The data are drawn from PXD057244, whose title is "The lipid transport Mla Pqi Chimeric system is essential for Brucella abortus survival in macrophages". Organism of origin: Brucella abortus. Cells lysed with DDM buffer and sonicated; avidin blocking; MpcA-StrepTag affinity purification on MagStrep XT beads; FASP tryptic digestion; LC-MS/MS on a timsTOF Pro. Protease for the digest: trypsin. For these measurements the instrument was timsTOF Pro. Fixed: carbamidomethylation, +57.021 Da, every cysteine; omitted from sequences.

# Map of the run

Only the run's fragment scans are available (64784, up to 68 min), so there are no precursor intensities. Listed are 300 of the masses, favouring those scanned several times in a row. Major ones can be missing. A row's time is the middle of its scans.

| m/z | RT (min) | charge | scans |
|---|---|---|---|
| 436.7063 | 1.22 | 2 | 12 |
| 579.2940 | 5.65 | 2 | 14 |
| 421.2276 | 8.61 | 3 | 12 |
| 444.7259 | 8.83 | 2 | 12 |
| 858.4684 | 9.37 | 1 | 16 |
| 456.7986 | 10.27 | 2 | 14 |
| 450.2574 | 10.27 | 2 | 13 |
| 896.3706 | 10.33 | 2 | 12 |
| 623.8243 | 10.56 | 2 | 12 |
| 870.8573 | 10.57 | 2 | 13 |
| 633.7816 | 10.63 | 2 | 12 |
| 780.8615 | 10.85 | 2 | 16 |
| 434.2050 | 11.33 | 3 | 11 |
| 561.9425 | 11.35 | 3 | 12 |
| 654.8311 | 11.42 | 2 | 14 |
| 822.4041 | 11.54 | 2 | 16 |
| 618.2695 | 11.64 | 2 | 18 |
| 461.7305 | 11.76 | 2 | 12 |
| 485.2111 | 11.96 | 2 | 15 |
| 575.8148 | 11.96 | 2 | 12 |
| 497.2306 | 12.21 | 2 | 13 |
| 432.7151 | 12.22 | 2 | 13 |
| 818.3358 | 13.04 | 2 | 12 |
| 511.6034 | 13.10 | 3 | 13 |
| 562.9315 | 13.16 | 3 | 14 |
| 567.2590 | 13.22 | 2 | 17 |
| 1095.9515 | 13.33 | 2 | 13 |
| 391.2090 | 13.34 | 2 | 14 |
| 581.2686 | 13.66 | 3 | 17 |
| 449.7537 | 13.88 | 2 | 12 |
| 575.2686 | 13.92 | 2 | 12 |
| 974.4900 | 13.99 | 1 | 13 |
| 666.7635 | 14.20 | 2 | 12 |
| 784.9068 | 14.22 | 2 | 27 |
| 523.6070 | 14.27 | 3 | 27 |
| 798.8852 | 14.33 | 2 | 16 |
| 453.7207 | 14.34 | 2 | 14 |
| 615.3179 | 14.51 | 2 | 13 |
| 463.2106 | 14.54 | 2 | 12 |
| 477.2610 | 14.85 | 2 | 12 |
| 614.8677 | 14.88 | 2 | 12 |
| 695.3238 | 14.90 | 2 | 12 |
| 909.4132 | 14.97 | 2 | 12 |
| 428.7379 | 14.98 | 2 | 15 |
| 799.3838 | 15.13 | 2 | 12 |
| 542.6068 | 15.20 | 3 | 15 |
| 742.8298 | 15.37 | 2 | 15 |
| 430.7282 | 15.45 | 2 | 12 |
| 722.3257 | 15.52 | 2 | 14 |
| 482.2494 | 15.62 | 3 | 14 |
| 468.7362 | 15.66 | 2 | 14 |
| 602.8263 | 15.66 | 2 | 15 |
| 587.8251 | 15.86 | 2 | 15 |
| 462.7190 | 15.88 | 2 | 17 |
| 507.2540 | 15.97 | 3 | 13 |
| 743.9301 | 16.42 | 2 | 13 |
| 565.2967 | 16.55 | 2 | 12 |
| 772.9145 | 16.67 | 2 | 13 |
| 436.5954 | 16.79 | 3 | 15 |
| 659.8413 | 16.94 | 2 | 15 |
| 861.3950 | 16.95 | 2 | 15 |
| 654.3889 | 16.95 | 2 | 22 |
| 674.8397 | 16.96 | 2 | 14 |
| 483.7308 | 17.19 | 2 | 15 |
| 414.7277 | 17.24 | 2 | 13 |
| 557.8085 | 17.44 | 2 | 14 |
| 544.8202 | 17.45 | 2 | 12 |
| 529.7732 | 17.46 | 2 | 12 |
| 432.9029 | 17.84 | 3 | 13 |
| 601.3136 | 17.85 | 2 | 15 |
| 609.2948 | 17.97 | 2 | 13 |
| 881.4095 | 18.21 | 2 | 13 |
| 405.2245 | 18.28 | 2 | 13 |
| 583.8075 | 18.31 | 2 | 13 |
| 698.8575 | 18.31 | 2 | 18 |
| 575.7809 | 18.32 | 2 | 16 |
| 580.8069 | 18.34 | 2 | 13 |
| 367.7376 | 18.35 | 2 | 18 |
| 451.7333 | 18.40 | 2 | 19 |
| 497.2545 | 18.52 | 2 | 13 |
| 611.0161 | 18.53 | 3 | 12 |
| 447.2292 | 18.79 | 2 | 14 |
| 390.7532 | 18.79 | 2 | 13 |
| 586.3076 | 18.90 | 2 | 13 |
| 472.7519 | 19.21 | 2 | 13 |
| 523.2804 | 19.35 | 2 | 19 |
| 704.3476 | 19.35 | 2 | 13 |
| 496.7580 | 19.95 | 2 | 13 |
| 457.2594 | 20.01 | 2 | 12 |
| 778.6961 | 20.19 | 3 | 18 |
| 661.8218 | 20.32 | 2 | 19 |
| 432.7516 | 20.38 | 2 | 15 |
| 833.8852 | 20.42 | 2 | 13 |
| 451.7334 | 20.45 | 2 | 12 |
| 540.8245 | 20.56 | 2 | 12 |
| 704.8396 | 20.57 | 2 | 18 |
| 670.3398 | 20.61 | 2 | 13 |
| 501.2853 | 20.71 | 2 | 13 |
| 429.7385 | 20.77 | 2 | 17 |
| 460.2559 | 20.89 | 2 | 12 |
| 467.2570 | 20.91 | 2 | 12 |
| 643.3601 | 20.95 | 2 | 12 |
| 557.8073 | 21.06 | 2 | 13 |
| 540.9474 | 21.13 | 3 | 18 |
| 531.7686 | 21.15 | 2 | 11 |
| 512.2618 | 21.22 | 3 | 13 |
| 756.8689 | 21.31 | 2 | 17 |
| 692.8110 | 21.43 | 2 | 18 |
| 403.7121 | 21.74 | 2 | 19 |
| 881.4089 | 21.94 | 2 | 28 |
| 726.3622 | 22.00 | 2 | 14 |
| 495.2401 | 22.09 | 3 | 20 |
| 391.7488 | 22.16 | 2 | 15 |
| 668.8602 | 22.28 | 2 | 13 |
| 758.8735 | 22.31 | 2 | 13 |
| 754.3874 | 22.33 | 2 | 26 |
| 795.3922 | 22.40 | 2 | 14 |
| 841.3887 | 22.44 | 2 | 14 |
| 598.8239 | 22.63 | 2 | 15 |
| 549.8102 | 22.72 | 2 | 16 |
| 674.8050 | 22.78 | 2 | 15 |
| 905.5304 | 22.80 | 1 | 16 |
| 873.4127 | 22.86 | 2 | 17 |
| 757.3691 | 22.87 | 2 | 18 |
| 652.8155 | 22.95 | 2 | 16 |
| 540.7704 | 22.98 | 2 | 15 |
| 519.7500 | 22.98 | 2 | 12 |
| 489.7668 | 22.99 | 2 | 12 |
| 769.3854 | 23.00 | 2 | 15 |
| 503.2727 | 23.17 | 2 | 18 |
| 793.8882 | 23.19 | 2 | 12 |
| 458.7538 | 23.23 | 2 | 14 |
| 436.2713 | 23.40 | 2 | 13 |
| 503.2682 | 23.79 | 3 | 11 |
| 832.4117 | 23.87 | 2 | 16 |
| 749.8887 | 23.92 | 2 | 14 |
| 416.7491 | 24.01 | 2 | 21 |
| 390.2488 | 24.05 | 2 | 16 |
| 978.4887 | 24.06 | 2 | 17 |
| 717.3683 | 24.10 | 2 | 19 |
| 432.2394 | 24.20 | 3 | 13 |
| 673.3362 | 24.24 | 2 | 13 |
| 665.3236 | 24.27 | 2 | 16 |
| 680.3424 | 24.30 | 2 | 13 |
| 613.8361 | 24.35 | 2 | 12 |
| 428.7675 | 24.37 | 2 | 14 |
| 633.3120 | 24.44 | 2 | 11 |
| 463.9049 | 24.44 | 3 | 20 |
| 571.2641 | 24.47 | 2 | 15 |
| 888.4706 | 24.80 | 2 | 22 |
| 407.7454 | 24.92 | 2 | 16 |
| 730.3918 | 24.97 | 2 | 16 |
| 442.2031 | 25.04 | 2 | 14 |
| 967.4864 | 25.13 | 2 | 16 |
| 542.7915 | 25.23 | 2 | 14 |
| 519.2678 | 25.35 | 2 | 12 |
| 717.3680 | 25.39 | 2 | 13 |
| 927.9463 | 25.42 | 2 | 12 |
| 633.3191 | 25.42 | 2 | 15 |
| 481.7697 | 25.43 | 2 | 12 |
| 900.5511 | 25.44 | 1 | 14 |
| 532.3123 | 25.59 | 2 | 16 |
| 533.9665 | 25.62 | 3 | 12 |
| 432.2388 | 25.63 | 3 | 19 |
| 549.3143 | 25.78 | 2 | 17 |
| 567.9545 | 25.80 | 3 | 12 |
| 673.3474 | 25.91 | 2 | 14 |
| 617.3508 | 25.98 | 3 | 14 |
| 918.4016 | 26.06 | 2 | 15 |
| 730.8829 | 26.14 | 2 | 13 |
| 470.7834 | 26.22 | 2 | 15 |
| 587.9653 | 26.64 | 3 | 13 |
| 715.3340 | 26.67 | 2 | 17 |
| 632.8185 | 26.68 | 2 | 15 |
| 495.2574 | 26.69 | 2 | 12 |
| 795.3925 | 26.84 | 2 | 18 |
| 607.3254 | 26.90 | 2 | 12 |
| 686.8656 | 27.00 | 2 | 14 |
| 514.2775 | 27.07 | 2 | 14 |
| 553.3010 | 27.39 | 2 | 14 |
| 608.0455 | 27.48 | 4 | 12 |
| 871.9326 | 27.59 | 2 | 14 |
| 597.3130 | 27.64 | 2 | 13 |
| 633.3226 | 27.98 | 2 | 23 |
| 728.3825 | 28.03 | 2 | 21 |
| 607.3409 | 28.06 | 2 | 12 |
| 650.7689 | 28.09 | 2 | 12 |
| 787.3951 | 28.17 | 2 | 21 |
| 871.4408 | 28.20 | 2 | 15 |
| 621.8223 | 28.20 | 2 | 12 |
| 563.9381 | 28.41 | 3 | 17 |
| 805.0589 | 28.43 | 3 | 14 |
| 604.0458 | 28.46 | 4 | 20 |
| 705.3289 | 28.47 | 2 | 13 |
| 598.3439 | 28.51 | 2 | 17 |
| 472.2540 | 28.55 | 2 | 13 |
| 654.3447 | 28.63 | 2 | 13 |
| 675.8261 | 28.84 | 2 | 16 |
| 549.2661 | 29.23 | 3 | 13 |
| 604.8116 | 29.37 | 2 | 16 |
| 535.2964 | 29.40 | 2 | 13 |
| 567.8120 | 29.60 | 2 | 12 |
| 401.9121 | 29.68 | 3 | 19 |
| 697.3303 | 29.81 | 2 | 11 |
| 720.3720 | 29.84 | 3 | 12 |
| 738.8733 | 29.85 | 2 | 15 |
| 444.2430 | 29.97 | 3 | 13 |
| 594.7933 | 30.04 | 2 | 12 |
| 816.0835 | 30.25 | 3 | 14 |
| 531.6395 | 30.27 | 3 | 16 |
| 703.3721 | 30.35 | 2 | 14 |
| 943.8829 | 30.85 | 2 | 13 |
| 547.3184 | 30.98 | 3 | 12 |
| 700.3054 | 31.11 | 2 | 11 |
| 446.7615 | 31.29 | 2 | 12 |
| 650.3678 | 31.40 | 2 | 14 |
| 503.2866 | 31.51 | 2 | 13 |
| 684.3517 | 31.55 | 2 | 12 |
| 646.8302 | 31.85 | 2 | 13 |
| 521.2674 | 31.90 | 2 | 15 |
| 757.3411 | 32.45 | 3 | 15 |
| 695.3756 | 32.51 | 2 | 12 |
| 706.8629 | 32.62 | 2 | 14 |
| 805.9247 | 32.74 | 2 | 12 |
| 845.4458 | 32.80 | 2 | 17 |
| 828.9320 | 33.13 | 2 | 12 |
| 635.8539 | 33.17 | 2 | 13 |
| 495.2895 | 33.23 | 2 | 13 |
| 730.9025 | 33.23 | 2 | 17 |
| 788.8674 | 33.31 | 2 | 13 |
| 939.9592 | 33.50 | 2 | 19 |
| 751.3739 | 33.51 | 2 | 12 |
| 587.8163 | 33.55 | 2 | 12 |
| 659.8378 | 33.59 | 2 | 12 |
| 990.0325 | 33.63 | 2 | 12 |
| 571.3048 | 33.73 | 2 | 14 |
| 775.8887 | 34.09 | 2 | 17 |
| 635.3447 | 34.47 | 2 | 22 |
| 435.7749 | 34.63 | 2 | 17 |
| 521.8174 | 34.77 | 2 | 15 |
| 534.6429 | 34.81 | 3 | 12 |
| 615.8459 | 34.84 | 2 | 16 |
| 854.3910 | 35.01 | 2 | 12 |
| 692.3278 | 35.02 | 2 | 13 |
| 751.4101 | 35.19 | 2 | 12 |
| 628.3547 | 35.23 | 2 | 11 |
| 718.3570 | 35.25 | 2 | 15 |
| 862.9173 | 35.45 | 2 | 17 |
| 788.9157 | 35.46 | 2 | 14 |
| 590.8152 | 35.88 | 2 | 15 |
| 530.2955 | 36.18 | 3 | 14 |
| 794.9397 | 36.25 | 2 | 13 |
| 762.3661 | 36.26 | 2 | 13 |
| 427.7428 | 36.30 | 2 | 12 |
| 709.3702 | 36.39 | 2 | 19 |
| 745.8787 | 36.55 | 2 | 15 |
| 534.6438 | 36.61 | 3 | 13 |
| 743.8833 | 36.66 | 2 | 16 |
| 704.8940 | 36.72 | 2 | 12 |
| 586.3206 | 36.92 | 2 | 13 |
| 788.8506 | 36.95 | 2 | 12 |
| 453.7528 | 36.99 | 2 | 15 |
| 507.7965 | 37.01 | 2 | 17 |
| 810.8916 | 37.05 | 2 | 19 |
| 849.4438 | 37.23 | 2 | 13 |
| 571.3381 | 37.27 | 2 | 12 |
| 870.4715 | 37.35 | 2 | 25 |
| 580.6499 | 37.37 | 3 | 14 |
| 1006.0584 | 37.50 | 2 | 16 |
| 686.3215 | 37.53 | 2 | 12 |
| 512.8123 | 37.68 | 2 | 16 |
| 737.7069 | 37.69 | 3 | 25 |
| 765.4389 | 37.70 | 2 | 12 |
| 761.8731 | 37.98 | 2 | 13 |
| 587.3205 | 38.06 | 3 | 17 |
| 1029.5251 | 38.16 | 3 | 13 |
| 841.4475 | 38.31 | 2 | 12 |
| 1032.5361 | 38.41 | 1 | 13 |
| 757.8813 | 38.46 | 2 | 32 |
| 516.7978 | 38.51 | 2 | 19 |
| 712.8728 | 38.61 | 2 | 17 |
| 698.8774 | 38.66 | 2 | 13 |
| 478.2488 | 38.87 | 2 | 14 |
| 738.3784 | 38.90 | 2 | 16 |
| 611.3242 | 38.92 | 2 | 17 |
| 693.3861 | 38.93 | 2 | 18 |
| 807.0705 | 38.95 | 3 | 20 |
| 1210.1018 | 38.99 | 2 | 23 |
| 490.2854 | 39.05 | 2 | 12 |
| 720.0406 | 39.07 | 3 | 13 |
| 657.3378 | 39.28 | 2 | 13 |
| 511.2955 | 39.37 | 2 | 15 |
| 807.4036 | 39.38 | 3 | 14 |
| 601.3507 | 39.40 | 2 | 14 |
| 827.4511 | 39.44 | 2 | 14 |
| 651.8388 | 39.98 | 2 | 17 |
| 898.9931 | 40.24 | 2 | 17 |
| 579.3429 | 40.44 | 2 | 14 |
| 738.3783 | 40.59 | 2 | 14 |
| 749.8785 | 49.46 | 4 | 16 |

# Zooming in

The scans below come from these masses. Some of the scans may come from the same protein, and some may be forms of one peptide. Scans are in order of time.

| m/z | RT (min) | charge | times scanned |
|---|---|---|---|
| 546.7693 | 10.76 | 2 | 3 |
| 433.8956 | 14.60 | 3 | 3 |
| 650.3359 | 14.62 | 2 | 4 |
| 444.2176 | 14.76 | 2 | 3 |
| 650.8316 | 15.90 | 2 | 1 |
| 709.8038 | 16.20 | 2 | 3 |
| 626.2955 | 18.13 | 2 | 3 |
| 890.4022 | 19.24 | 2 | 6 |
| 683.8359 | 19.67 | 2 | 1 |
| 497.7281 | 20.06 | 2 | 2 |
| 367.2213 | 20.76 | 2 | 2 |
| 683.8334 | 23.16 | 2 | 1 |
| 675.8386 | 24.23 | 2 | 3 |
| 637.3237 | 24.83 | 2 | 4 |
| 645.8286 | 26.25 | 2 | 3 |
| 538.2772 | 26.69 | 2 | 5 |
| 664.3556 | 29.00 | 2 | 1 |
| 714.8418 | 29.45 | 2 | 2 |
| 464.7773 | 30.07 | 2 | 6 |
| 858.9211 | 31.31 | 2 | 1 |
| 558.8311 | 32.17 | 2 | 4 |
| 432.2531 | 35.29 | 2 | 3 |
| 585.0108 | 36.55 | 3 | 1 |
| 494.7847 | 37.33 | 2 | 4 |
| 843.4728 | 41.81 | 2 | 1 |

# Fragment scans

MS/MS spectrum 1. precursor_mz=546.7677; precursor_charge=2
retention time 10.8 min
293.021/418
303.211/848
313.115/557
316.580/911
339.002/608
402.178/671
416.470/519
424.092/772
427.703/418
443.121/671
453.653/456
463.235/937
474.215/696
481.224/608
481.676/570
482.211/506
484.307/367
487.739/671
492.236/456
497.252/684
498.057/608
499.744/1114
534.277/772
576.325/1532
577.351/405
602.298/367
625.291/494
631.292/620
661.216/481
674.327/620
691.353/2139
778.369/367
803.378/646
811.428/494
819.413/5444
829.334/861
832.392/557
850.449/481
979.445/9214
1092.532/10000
Fragment assignments:
y7 979.445
y6 819.413
y5 691.353
y4 576.325
y2 303.211
b3 402.178
y5-NH3 674.327
y7-H2O²⁺ 481.224
Sequence: LCQDICKR
Match confidence: confident
Protein: N-acetylmuramoyl-L-alanine amidase (BruAb1_1439, Q57C65)

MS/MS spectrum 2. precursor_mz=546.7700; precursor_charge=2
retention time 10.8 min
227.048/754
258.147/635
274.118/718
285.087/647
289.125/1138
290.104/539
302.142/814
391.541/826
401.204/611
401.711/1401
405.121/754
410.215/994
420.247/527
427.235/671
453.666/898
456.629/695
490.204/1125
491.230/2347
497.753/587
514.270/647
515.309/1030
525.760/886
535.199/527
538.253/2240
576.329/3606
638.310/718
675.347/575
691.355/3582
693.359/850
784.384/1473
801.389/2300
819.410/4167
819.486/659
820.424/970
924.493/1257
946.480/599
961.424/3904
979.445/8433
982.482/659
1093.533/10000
The same precursor as scan 1 and at about the same time. The peaks in common include scan 1's y4, y5, y6 and y7.
Fragment assignments:
y7 979.445
y6 819.410
y7-H2O 961.424
y4 576.329
y5 691.355
y6-H2O 801.389
p-NH3²⁺ 538.253
y6²⁺ 410.215
b2 274.118
y6-H2O²⁺ 401.204
Sequence: LCQDICKR
Match confidence: confident
Protein: N-acetylmuramoyl-L-alanine amidase (BruAb1_1439, Q57C65)

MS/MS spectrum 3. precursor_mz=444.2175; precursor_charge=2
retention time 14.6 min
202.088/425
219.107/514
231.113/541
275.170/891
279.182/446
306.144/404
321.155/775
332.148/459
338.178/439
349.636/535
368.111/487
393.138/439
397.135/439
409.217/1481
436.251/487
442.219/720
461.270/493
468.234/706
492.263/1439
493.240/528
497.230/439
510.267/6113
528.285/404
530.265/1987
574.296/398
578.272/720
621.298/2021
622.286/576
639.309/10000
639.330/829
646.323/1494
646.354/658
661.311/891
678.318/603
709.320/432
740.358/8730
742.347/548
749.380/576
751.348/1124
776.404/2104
Fragment assignments:
y5 639.309
y6 740.358
y4 510.267
y5-H2O 621.298
y3 409.217
y2-NH3 321.155
y5-NH3 622.286
b2-H2O 231.113
y4-NH3 493.240
int. TET 332.148
Sequence: FTETAYR
Match confidence: confident
Protein: Processing protease (BruAb1_0505, Q57EN8)

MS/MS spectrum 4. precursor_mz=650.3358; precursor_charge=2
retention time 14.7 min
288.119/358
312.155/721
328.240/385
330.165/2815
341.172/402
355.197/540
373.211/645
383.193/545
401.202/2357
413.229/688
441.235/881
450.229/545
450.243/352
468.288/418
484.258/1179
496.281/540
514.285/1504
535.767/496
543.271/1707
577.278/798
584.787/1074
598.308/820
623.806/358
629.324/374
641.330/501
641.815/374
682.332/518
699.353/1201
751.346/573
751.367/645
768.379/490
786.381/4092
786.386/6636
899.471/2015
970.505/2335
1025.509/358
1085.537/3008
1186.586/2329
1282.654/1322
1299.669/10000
Fragment assignments:
p 1299.669
y7 786.386
y10 1085.537
b3 330.165
b4 401.202
y9 970.505
y11 1186.586
y8 899.471
y10²⁺ 543.271
b5 514.285
y6 699.353
y4 484.258
y11-H2O²⁺ 584.787
y8-H2O²⁺ 441.235
y5 598.308
b3-H2O 312.155
y3 413.229
a4 373.211
b4-H2O 383.193
b5-H2O 496.281
y6-NH3 682.332
p-H2O²⁺ 641.330
y7-H2O 768.379
y6-H2O²⁺ 341.172
p-NH3²⁺ 641.815
int. TDA 288.119
y8²⁺ 450.243
Sequence: LTDALSTNAHTR
Match confidence: confident
Protein: Processing protease (BruAb1_0505, Q57EN8)

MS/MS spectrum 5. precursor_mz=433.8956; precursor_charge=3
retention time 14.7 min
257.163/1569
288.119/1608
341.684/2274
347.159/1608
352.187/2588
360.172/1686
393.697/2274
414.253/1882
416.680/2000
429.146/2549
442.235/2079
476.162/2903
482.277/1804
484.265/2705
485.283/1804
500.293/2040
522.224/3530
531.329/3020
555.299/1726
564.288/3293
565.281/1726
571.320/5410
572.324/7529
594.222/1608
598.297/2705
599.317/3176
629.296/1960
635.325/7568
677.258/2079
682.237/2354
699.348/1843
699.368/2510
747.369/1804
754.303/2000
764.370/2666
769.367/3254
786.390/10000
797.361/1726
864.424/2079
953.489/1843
Same neutral mass as scan 4, in a different charge state and at about the same time. Recurring here: scan 4's y4, y5, y6 and y7.
Fragment assignments:
y7 786.390
y7-NH3 769.367
y4 484.265
y5 598.297
y7²⁺ 393.697
y6 699.348
y9-NH3 953.489
int. TDA 288.119
Sequence: LTDALSTNAHTR
Match confidence: probable
Protein: Processing protease (BruAb1_0505, Q57EN8)

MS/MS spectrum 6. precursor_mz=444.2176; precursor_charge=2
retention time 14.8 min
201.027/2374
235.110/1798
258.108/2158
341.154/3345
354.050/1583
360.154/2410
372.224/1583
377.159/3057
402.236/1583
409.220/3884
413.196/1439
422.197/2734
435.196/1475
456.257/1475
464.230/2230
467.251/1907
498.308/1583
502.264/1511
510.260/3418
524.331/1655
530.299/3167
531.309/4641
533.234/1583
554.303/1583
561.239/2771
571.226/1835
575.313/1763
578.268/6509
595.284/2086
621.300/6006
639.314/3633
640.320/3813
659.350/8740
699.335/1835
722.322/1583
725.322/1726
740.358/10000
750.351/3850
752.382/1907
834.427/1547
The same precursor as scan 3 and at about the same time. Shared peaks include that scan's y3, y4, y5 and y6.
Fragment assignments:
y6 740.358
y5-H2O 621.300
y3 409.220
y5 639.314
y4 510.260
b3-H2O 360.154
Sequence: FTETAYR
Match confidence: confident
Protein: Processing protease (BruAb1_0505, Q57EN8)

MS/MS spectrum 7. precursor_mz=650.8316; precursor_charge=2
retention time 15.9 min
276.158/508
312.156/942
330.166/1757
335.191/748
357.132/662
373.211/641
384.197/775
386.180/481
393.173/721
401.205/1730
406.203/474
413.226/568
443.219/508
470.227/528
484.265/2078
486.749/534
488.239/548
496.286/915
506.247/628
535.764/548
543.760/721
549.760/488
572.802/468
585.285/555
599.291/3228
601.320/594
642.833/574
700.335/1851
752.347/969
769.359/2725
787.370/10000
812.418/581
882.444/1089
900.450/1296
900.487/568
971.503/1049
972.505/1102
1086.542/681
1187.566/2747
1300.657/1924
Relative to scan 5, the neutral mass is about 0.98 Da heavier. The peaks in common include scan 5's y4. Moved by the same mass: scan 5's y5 to 599.291, y6 to 700.335, y7 to 787.370.
Fragment assignments:
y7 787.370
y5 599.291
y11 1187.566
y7-H2O 769.359
y4 484.265
p 1300.657
y6 700.335
b3 330.166
b4 401.205
y8 900.450
y9+i 972.505
y8-H2O 882.444
y9 971.503
b3-H2O 312.156
b5-H2O 496.286
y10²⁺ 543.760
a4 373.211
b6 601.320
y3 413.226
y11-H2O²⁺ 585.285
Sequence: LTDALSTN(deam)AHTR
Match confidence: confident
Protein: Processing protease (BruAb1_0505, Q57EN8)

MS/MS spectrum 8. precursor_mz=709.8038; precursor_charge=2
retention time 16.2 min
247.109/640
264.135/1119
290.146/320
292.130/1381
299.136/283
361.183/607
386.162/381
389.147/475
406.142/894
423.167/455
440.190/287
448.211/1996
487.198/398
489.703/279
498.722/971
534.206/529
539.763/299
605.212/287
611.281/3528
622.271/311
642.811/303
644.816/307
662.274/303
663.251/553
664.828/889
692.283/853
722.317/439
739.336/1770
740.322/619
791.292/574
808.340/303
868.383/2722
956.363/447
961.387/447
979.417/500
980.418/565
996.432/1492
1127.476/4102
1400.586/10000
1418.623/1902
Fragment assignments:
y9 1127.476
y5 611.281
y7 868.383
y4 448.211
y6 739.336
y8 996.432
b2 292.130
a2 264.135
y8²⁺ 498.722
b3-NH3 406.142
y3 361.183
b6-NH3 791.292
y8-NH3+i 980.418
b5-NH3 663.251
b4-NH3 534.206
y8-NH3 979.417
int. MQE 389.147
b3 423.167
y6-NH3 722.317
y2 290.146
b6 808.340
Sequence: QYMQEQYSADR
Match confidence: confident
Protein: Processing protease (BruAb1_0505, Q57EN8)

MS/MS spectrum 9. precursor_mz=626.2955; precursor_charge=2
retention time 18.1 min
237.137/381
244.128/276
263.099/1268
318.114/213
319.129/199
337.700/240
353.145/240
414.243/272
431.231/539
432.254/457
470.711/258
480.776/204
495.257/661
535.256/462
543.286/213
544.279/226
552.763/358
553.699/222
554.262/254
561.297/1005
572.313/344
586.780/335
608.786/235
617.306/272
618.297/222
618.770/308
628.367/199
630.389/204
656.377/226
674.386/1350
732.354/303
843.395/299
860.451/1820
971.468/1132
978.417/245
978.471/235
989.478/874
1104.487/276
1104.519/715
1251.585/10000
Fragment assignments:
p 1251.585
y7 860.451
y5 674.386
b2 263.099
y8-H2O 971.468
y4 561.297
y8 989.478
y9 1104.519
y8²⁺ 495.257
y3 432.254
y9²⁺ 552.763
y3-H2O 414.243
y5²⁺ 337.700
y4-NH3 544.279
y5-H2O 656.377
y4-H2O 543.286
Sequence: FDEGELEREK
Match confidence: confident
Protein: Processing protease (BruAb1_0505, Q57EN8)

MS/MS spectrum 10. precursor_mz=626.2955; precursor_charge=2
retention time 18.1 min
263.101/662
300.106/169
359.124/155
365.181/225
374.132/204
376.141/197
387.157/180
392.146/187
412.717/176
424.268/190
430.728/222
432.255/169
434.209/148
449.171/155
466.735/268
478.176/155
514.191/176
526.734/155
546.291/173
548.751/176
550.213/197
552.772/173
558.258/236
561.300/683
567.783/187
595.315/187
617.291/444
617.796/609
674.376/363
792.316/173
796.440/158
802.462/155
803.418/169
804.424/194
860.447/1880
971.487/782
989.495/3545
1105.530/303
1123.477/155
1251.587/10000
The same precursor as scan 9 and at about the same time. Recurring here: that scan's b2, y3, y4, y5, y7, y8 and y9²⁺.
Fragment assignments:
p 1251.587
y8 989.495
y7 860.447
y8-H2O 971.487
y4 561.300
b2 263.101
p-H2O²⁺+i 617.796
p-H2O²⁺ 617.291
y5 674.376
y7²⁺ 430.728
b3-H2O 374.132
b3 392.146
y9²⁺ 552.772
y3 432.255
y6 803.418
b4 449.171
Sequence: FDEGELEREK
Match confidence: confident
Protein: Processing protease (BruAb1_0505, Q57EN8)

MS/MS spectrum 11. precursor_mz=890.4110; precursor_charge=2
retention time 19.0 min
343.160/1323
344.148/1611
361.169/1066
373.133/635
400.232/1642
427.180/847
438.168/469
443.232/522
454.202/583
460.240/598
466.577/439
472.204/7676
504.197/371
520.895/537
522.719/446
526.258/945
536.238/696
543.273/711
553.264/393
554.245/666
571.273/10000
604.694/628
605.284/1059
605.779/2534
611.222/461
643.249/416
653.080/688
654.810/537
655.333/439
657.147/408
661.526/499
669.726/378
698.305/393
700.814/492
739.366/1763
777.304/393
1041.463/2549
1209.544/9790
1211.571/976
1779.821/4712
Fragment assignments:
b5 571.273
y12 1209.544
b4 472.204
p 1779.821
y10 1041.463
b7 739.366
y4 400.232
b3 344.148
int. DQV 343.160
y12²⁺ 605.284
b5-NH3 554.245
b4-H2O 454.202
y13²⁺ 654.810
b5-H2O 553.264
Sequence: VEDQVPAPDDGEQPGAR
Match confidence: probable
Protein: Probable periplasmic serine endoprotease DegP-like (BruAb1_1389, Q57CB4)

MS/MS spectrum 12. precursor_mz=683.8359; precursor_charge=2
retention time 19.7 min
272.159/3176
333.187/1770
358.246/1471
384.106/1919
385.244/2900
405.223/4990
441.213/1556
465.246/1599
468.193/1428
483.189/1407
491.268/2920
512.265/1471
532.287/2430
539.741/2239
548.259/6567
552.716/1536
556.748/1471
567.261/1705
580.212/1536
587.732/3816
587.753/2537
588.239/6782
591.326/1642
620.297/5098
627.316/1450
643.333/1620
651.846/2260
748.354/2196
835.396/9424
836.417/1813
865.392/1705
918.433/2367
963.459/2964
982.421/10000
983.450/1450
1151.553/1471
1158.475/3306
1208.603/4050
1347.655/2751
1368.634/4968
Fragment assignments:
y9 982.421
y8 835.396
y10²⁺ 548.259
y6 620.297
y11 1208.603
b3 272.159
b9 963.459
b4 385.244
b5 532.287
y9-CH4SO 918.433
y10-NH3²⁺ 539.741
y7 748.354
y3 333.187
Sequence: ASLLM(ox)SQESAASR
Match confidence: confident
Protein: Processing protease (BruAb1_0505, Q57EN8)

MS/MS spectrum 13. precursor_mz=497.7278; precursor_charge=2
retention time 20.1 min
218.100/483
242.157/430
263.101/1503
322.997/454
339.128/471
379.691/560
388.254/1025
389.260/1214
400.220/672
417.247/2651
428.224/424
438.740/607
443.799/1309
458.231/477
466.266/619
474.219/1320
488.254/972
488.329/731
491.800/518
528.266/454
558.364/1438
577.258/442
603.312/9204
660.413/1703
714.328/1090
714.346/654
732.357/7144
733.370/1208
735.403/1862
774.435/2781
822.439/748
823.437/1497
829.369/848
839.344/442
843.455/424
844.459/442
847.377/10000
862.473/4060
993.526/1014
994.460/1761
Compared with scan 9, this peptide measures about 257.14 Da lighter. The peaks in common include that scan's b2. Moved by the same mass: scan 9's y5 to 417.247 (y3 here), y7 to 603.312 (y5 here), y8 to 732.357 (y6 here), y9 to 847.377 (y7 here).
Fragment assignments:
y7 847.377
y5 603.312
y6 732.357
y3 417.247
b2 263.101
y7-H2O 829.369
y3-NH3 400.220
y6-H2O 714.346
Sequence: FDEGELER
Match confidence: confident
Protein: Processing protease (BruAb1_0505, Q57EN8)

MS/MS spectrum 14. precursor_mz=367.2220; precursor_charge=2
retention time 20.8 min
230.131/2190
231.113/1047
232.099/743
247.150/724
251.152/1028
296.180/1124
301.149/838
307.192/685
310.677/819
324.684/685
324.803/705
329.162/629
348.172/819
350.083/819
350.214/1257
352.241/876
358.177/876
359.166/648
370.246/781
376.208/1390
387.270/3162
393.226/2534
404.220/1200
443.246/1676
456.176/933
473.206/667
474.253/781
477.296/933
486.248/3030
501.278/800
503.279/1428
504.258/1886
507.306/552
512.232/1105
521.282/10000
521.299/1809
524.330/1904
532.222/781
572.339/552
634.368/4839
Fragment assignments: nothing assigned
Sequence: unidentified

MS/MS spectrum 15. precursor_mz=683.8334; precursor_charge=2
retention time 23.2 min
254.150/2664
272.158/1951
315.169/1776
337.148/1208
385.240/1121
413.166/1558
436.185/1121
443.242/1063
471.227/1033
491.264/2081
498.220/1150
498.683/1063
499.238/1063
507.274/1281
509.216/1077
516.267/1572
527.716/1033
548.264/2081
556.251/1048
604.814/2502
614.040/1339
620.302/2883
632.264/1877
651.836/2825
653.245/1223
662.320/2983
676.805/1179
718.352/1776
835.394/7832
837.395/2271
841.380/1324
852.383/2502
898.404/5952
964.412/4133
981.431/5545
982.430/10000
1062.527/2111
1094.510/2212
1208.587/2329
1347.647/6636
The same precursor as scan 12, but 3 min later. Shared peaks include that scan's b3, b4, y6, y8, y9, y10²⁺ and y11.
Fragment assignments:
y9 982.430
y8 835.394
y9-H2O 964.412
y6 620.302
p-CH4SO²⁺ 651.836
b3-H2O 254.150
y11 1208.587
y5 491.264
y10²⁺ 548.264
b3 272.158
b4 385.240
Sequence: ASLLM(ox)SQESAASR
Match confidence: confident
Protein: Processing protease (BruAb1_0505, Q57EN8)

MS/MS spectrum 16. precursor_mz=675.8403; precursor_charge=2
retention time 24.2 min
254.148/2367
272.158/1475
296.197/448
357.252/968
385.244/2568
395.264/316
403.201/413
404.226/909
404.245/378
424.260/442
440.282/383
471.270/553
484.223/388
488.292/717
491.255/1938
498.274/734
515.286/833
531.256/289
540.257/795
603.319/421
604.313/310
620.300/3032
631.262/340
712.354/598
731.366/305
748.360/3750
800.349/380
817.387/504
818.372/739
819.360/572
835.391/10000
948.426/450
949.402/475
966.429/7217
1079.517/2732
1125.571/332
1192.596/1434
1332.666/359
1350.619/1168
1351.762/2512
Compared with scan 15, the neutral mass is about 15.99 Da lighter. Recurring here: that scan's b3, b4, y5, y6 and y8. Shifted by that mass, divided by the ion's charge: scan 15's y9 to 966.429, y10²⁺ to 540.257, y11 to 1192.596.
Fragment assignments:
y8 835.391
y9 966.429
y7 748.360
y6 620.300
y10 1079.517
b4 385.244
b3-H2O 254.148
y5 491.255
b3 272.158
y11 1192.596
y4 404.226
y10²⁺ 540.257
y8-NH3 818.372
b5-H2O 498.274
y8-H2O 817.387
y9-NH3 949.402
y9-H2O 948.426
b6 603.319
b7 731.366
y10-H2O²⁺ 531.256
Sequence: ASLLMSQESAASR
Match confidence: confident
Protein: Processing protease (BruAb1_0505, Q57EN8)

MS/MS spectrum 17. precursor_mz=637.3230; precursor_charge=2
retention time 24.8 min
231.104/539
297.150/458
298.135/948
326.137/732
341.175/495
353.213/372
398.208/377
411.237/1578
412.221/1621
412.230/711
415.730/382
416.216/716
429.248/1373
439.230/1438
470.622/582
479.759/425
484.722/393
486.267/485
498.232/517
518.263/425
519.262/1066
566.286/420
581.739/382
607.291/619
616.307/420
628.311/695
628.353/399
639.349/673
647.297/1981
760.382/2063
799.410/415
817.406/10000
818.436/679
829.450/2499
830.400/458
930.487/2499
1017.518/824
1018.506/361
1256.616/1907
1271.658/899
Fragment assignments:
y7 817.406
y8 930.487
y6 760.382
y5 647.297
b5-H2O 439.230
y9 1017.518
p-H2O²⁺ 628.311
y4 518.263
y10²⁺ 566.286
Sequence: AANSIGIEEVDR
Match confidence: confident
Protein: Processing protease (BruAb1_0505, Q57EN8)

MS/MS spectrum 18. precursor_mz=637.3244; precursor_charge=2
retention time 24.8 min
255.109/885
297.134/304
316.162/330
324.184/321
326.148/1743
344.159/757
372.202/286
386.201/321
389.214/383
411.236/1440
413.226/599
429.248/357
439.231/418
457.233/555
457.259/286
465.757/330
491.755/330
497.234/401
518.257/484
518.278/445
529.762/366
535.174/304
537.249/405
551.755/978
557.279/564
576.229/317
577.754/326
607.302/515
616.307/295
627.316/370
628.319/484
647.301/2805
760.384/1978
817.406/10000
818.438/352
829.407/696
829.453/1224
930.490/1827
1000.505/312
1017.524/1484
Same precursor as scan 17 and at about the same time. Shared peaks include scan 17's y4, y5, y6, y7, y8 and y9.
Fragment assignments:
y7 817.406
y5 647.301
y6 760.384
y8 930.490
b4-H2O 326.148
y9 1017.524
b4 344.159
y10-H2O²⁺ 557.279
y4 518.257
p-H2O²⁺ 628.319
b5-H2O 439.231
b6-NH3 497.234
y3 389.214
a4 316.162
int. ANSI 386.201
y9-NH3 1000.505
Sequence: AANSIGIEEVDR
Match confidence: confident
Protein: Processing protease (BruAb1_0505, Q57EN8)

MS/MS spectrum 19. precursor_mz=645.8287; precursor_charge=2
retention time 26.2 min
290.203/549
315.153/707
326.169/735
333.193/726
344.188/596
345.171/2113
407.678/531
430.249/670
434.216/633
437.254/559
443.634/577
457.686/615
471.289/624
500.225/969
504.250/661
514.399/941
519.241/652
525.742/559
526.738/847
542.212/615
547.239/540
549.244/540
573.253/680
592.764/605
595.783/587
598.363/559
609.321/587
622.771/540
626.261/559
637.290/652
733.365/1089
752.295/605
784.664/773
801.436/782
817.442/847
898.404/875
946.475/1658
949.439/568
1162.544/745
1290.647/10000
Fragment assignments:
p 1290.647
b3 345.171
y8 946.475
y10 1162.544
y2 333.193
y3 430.249
Sequence: KTDPGQSFPWK
Match confidence: probable
Protein: N-acetylmuramoyl-L-alanine amidase (BruAb1_1439, Q57C65)

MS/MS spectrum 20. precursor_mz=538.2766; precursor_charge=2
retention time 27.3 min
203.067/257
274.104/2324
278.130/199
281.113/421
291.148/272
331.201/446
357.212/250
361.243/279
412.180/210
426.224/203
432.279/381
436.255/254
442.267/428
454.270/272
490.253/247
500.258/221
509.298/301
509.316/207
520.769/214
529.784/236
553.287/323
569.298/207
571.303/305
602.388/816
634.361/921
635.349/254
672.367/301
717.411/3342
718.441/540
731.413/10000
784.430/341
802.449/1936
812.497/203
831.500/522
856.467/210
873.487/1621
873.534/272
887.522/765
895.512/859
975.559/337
Fragment assignments:
y7 731.413
b3 274.104
y8 802.449
y9 873.487
y6 634.361
int. PSVLG 454.270
b2 203.067
int. SVLG 357.212
y9-NH3 856.467
Sequence: SDAAPSVLGMK
Match confidence: probable
Protein: Probable periplasmic serine endoprotease DegP-like (BruAb1_1389, Q57CB4)

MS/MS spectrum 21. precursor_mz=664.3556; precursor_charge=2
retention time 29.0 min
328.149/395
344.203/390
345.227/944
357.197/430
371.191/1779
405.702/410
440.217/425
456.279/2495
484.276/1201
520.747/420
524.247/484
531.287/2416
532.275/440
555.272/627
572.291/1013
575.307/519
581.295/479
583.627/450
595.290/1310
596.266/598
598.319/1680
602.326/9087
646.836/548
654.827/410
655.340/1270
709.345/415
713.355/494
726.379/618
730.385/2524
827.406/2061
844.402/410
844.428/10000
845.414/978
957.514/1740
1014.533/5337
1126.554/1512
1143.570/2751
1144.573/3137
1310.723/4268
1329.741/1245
Fragment assignments:
y8 844.428
y6 602.326
y10 1014.533
y11+i 1144.573
y11 1143.570
y7 730.385
a5 456.279
y5 531.287
y8-NH3 827.406
b4 371.191
y9 957.514
b6 598.319
y11-NH3 1126.554
p-H2O²⁺ 655.340
b5 484.276
y11²⁺ 572.291
y3 345.227
b7 726.379
y7-NH3 713.355
b6-NH3 581.295
b7-NH3 709.345
Sequence: ALEGLNQAADAVR
Match confidence: confident
Protein: proton-translocating NAD(P)(+) transhydrogenase (pntAB, Q579I8)

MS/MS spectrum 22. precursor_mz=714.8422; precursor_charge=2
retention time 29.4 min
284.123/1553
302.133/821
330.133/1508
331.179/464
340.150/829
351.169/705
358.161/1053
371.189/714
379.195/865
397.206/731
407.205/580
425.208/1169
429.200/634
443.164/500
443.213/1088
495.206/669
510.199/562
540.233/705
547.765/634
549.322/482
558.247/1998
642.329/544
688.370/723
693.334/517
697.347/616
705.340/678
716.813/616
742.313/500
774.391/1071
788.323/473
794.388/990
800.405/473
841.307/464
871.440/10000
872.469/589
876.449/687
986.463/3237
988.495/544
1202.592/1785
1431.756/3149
Fragment assignments:
y8 871.440
y9 986.463
b5 558.247
b3 330.133
b4-H2O 425.208
b4 443.213
y7 774.391
int. ELD 358.161
int. ELD-H2O 340.150
a3 302.133
b5-H2O 540.233
int. AELD 429.200
b7 742.313
Sequence: EAELDPSPNFGPR
Match confidence: probable
Protein: N-acetylmuramoyl-L-alanine amidase (BruAb1_1439, Q57C65)

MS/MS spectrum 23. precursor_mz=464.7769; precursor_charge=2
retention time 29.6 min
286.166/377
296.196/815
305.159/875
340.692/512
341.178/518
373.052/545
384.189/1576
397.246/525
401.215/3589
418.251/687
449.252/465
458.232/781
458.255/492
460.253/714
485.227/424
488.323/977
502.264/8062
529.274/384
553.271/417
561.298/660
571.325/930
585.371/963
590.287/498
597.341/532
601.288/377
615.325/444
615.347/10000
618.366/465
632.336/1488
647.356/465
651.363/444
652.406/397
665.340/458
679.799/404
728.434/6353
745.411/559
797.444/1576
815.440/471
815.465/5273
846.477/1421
Fragment assignments:
y5 615.347
y4 502.264
y6 728.434
y7 815.465
y3 401.215
y3-NH3 384.189
b3-H2O 296.196
y5-H2O 597.341
Sequence: LSLITPER
Match confidence: confident
Protein: Processing protease (BruAb1_0505, Q57EN8)

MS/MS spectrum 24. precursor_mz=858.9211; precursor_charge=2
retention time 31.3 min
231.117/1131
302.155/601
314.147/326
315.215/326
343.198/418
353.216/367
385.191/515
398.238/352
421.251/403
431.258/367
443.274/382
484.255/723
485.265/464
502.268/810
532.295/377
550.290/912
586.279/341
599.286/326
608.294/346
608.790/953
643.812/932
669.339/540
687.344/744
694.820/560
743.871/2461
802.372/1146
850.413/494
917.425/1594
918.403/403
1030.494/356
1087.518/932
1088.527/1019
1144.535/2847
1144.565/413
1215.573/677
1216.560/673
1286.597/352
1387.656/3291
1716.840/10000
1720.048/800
Fragment assignments:
p 1716.840
y13 1387.656
y10 1144.535
y14²⁺ 743.871
y7 917.425
y6 802.372
b2 231.117
y9+i 1088.527
y12²⁺ 643.812
y9 1087.518
y4 550.290
b5 502.268
b8 687.344
b5-H2O 484.255
y11 1215.573
b8-H2O 669.339
p-NH3²⁺ 850.413
int. VTAA 343.198
y3 421.251
y4-H2O 532.295
y8 1030.494
y12 1286.597
y11²⁺ 608.294
y11-H2O²⁺ 599.286
Sequence: MVVTAAGGIDHDEFVR
Match confidence: confident
Protein: Processing protease (BruAb1_0505, Q57EN8)

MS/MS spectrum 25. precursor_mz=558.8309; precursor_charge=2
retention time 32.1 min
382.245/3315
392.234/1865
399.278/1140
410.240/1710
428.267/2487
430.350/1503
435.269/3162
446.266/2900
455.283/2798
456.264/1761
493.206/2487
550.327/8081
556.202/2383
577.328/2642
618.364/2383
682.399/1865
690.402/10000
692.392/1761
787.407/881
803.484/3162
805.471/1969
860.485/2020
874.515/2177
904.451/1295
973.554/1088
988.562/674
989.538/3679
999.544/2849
Fragment assignments:
y6 690.402
p-NH3²⁺ 550.327
y7 803.484
y4 446.266
b8²⁺ 428.267
y8 874.515
b4-NH3 410.240
y9 988.562
Sequence: KNALLMLASR
Match confidence: confident
Protein: Probable periplasmic serine endoprotease DegP-like (BruAb1_1389, Q57CB4)

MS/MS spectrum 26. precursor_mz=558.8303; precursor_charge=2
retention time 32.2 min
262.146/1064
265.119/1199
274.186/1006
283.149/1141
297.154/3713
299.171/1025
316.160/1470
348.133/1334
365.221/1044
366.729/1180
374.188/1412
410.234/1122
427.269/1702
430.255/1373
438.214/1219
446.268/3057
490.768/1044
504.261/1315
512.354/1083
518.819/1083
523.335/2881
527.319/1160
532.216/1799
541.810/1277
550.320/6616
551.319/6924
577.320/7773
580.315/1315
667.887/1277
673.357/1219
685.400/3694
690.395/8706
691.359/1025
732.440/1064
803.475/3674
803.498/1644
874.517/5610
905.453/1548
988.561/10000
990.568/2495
Same precursor as scan 25 and at about the same time. Shared peaks include that scan's y4, y6, y7, y8 and y9.
Fragment assignments:
y9 988.561
y6 690.395
y5 577.320
p-NH3²⁺ 550.320
y8 874.517
b3-NH3 297.154
y7 803.475
y4 446.268
b4 427.269
y3-NH3 316.160
y6-NH3 673.357
b4-NH3 410.234
y2 262.146
int. NAL 299.171
Sequence: KNALLMLASR
Match confidence: confident
Protein: Probable periplasmic serine endoprotease DegP-like (BruAb1_1389, Q57CB4)

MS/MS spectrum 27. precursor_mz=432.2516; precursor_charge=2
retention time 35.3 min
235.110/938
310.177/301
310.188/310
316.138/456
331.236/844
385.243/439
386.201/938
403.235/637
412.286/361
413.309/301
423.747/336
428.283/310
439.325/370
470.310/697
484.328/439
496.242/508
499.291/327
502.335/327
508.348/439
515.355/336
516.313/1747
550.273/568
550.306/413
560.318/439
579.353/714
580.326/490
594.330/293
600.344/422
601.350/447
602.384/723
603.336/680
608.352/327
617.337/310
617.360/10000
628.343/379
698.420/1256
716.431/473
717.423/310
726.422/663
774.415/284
Fragment assignments:
y5 617.360
y4 516.313
y6-H2O 698.420
y3-NH3 386.201
int. VTIR 470.310
y3 403.235
y6 716.431
b5-NH3 600.344
p-NH3²⁺ 423.747
y4-NH3 499.291
Sequence: FVTIRID
Match confidence: confident
Protein: Probable periplasmic serine endoprotease DegP-like (BruAb1_1389, Q57CB4)

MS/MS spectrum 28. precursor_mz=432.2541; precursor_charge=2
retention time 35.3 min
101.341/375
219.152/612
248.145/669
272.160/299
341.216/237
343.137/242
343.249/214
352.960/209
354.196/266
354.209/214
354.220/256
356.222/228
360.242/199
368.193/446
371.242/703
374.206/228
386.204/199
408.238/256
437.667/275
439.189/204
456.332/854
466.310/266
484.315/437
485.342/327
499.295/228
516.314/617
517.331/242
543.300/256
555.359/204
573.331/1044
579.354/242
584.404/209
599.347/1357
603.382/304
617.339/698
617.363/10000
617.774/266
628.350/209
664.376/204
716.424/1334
Same precursor as scan 27 and at about the same time. The peaks in common include scan 27's y4, y5 and y6.
Fragment assignments:
y5 617.363
y5-H2O 599.347
y6 716.424
int. TIR 371.242
y4 516.314
a2 219.152
y4-NH3 499.295
y3-NH3 386.204
Sequence: FVTIRID
Match confidence: confident
Protein: Probable periplasmic serine endoprotease DegP-like (BruAb1_1389, Q57CB4)

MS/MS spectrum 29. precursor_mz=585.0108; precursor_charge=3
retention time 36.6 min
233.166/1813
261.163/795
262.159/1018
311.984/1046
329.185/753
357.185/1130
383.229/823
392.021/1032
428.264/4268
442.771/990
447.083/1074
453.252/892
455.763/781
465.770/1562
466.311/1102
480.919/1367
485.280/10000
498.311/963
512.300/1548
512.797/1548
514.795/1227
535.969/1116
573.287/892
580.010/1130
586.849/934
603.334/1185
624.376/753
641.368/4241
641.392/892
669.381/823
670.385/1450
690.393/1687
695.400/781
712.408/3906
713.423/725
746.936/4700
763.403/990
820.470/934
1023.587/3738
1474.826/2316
Fragment assignments:
y5 485.280
y15²⁺ 746.936
y4 428.264
y7 641.368
y8 712.408
y11 1023.587
y15-H2O 1474.826
a2 233.166
y14²⁺ 690.393
y11²⁺ 512.300
b9-NH3²⁺ 512.797
int. NNK 357.185
y16²⁺ 820.470
int. PTIA 383.229
b2 261.163
b8-H2O²⁺ 455.763
y13-H2O²⁺ 624.376
Sequence: LFLNNKPTIAGVGPVGR
Match confidence: confident
Protein: Processing protease (BruAb1_0505, Q57EN8)

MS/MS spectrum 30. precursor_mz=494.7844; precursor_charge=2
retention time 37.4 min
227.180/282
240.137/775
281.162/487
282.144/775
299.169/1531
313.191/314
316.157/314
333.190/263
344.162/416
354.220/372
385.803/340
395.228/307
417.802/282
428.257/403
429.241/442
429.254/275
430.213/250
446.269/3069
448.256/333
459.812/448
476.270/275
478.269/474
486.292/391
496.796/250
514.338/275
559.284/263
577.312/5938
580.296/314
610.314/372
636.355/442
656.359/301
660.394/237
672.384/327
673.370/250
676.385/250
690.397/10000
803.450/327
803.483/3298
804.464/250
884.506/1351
Relative to scan 26, the neutral mass is about 128.09 Da lighter. Shared peaks include that scan's y4, y5, y6 and y7. Shifted by that mass: that scan's b4 to 299.169 (b3 here).
Fragment assignments:
y6 690.397
y5 577.312
y7 803.483
y4 446.269
b3 299.169
b3-NH3 282.144
b3-H2O 281.162
y4-NH3 429.241
y4-H2O 428.257
y6-H2O 672.384
y3-NH3 316.157
b4-NH3 395.228
y8-NH3²⁺ 429.254
y3 333.190
y6-NH3 673.370
Sequence: NALLMLASR
Match confidence: confident
Protein: Probable periplasmic serine endoprotease DegP-like (BruAb1_1389, Q57CB4)

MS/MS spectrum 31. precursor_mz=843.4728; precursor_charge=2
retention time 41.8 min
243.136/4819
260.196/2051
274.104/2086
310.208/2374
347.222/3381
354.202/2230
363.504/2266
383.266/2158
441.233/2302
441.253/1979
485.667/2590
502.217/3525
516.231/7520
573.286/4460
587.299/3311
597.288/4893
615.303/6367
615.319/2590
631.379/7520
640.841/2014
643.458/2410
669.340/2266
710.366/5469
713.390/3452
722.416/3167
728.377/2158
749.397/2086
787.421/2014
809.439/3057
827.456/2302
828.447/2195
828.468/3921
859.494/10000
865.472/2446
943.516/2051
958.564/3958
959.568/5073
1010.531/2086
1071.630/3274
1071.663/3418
Fragment assignments:
y8 859.494
b5 516.231
y6 631.379
b6 615.303
b7-H2O 710.366
b6-H2O 597.288
b2 243.136
y9 958.564
y14-H2O²⁺ 713.390
y3 347.222
y10 1071.630
y14²⁺ 722.416
b8-H2O 809.439
b8 827.456
b7 728.377
int. TGD 274.104
Sequence: IETGDVIVDIGQVTVK
Match confidence: probable
Protein: Probable periplasmic serine endoprotease DegP-like (BruAb1_1389, Q57CB4)

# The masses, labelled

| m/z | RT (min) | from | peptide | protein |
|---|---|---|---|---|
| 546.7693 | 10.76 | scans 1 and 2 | LCQDICKR | N-acetylmuramoyl-L-alanine amidase (Q57C65) |
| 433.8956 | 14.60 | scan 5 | LTDALSTNAHTR | Processing protease (Q57EN8) |
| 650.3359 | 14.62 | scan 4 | LTDALSTNAHTR | Processing protease (Q57EN8) |
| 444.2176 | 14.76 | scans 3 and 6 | FTETAYR | Processing protease (Q57EN8) |
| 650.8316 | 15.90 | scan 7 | LTDALSTN(deam)AHTR | Processing protease (Q57EN8) |
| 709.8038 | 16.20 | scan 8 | QYMQEQYSADR | Processing protease (Q57EN8) |
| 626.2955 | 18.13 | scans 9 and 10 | FDEGELEREK | Processing protease (Q57EN8) |
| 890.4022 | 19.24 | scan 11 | VEDQVPAPDDGEQPGAR | Probable periplasmic serine endoprotease DegP-like (Q57CB4) |
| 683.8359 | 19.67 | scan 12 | ASLLM(ox)SQESAASR | Processing protease (Q57EN8) |
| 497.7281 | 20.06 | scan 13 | FDEGELER | Processing protease (Q57EN8) |
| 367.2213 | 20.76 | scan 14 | unassigned | - |
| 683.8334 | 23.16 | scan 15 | ASLLM(ox)SQESAASR | Processing protease (Q57EN8) |
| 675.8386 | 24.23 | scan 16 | ASLLMSQESAASR | Processing protease (Q57EN8) |
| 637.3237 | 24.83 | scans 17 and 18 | AANSIGIEEVDR | Processing protease (Q57EN8) |
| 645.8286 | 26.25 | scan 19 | KTDPGQSFPWK | N-acetylmuramoyl-L-alanine amidase (Q57C65) |
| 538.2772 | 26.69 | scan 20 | SDAAPSVLGMK | Probable periplasmic serine endoprotease DegP-like (Q57CB4) |
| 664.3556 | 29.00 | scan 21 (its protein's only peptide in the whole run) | ALEGLNQAADAVR | pntAB (rests on one peptide) |
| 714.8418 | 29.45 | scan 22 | EAELDPSPNFGPR | N-acetylmuramoyl-L-alanine amidase (Q57C65) |
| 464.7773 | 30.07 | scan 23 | LSLITPER | Processing protease (Q57EN8) |
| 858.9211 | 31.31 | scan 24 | MVVTAAGGIDHDEFVR | Processing protease (Q57EN8) |
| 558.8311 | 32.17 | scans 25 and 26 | KNALLMLASR | Probable periplasmic serine endoprotease DegP-like (Q57CB4) |
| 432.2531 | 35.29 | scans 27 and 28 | FVTIRID | Probable periplasmic serine endoprotease DegP-like (Q57CB4) |
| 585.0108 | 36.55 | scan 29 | LFLNNKPTIAGVGPVGR | Processing protease (Q57EN8) |
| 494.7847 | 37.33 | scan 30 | NALLMLASR | Probable periplasmic serine endoprotease DegP-like (Q57CB4) |
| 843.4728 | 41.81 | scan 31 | IETGDVIVDIGQVTVK | Probable periplasmic serine endoprotease DegP-like (Q57CB4) |

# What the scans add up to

- Scans 1, 2, 19 and 22: 3 peptides of N-acetylmuramoyl-L-alanine amidase (BruAb1_1439, Q57C65). These scans cover residues 24-36, 137-144 and 163-173 of its 268 residues.
- Scans 3, 4, 5, 6, 7, 8, 9, 10, 12, 13, 15, 16, 17, 18, 23, 24 and 29: 10 peptides of Processing protease (BruAb1_0505, Q57EN8). These scans cover residues 112-121, 143-149, 174-200, 323-334, 341-353, 377-384, 392-408 and 415-426 of its 430 residues.
- Scans 11, 20, 25, 26, 27, 28, 30 and 31: 6 peptides of Probable periplasmic serine endoprotease DegP-like (BruAb1_1389, Q57CB4). These scans cover residues 391-407, 423-433, 470-485, 503-512 and 518-524 of its 524 residues.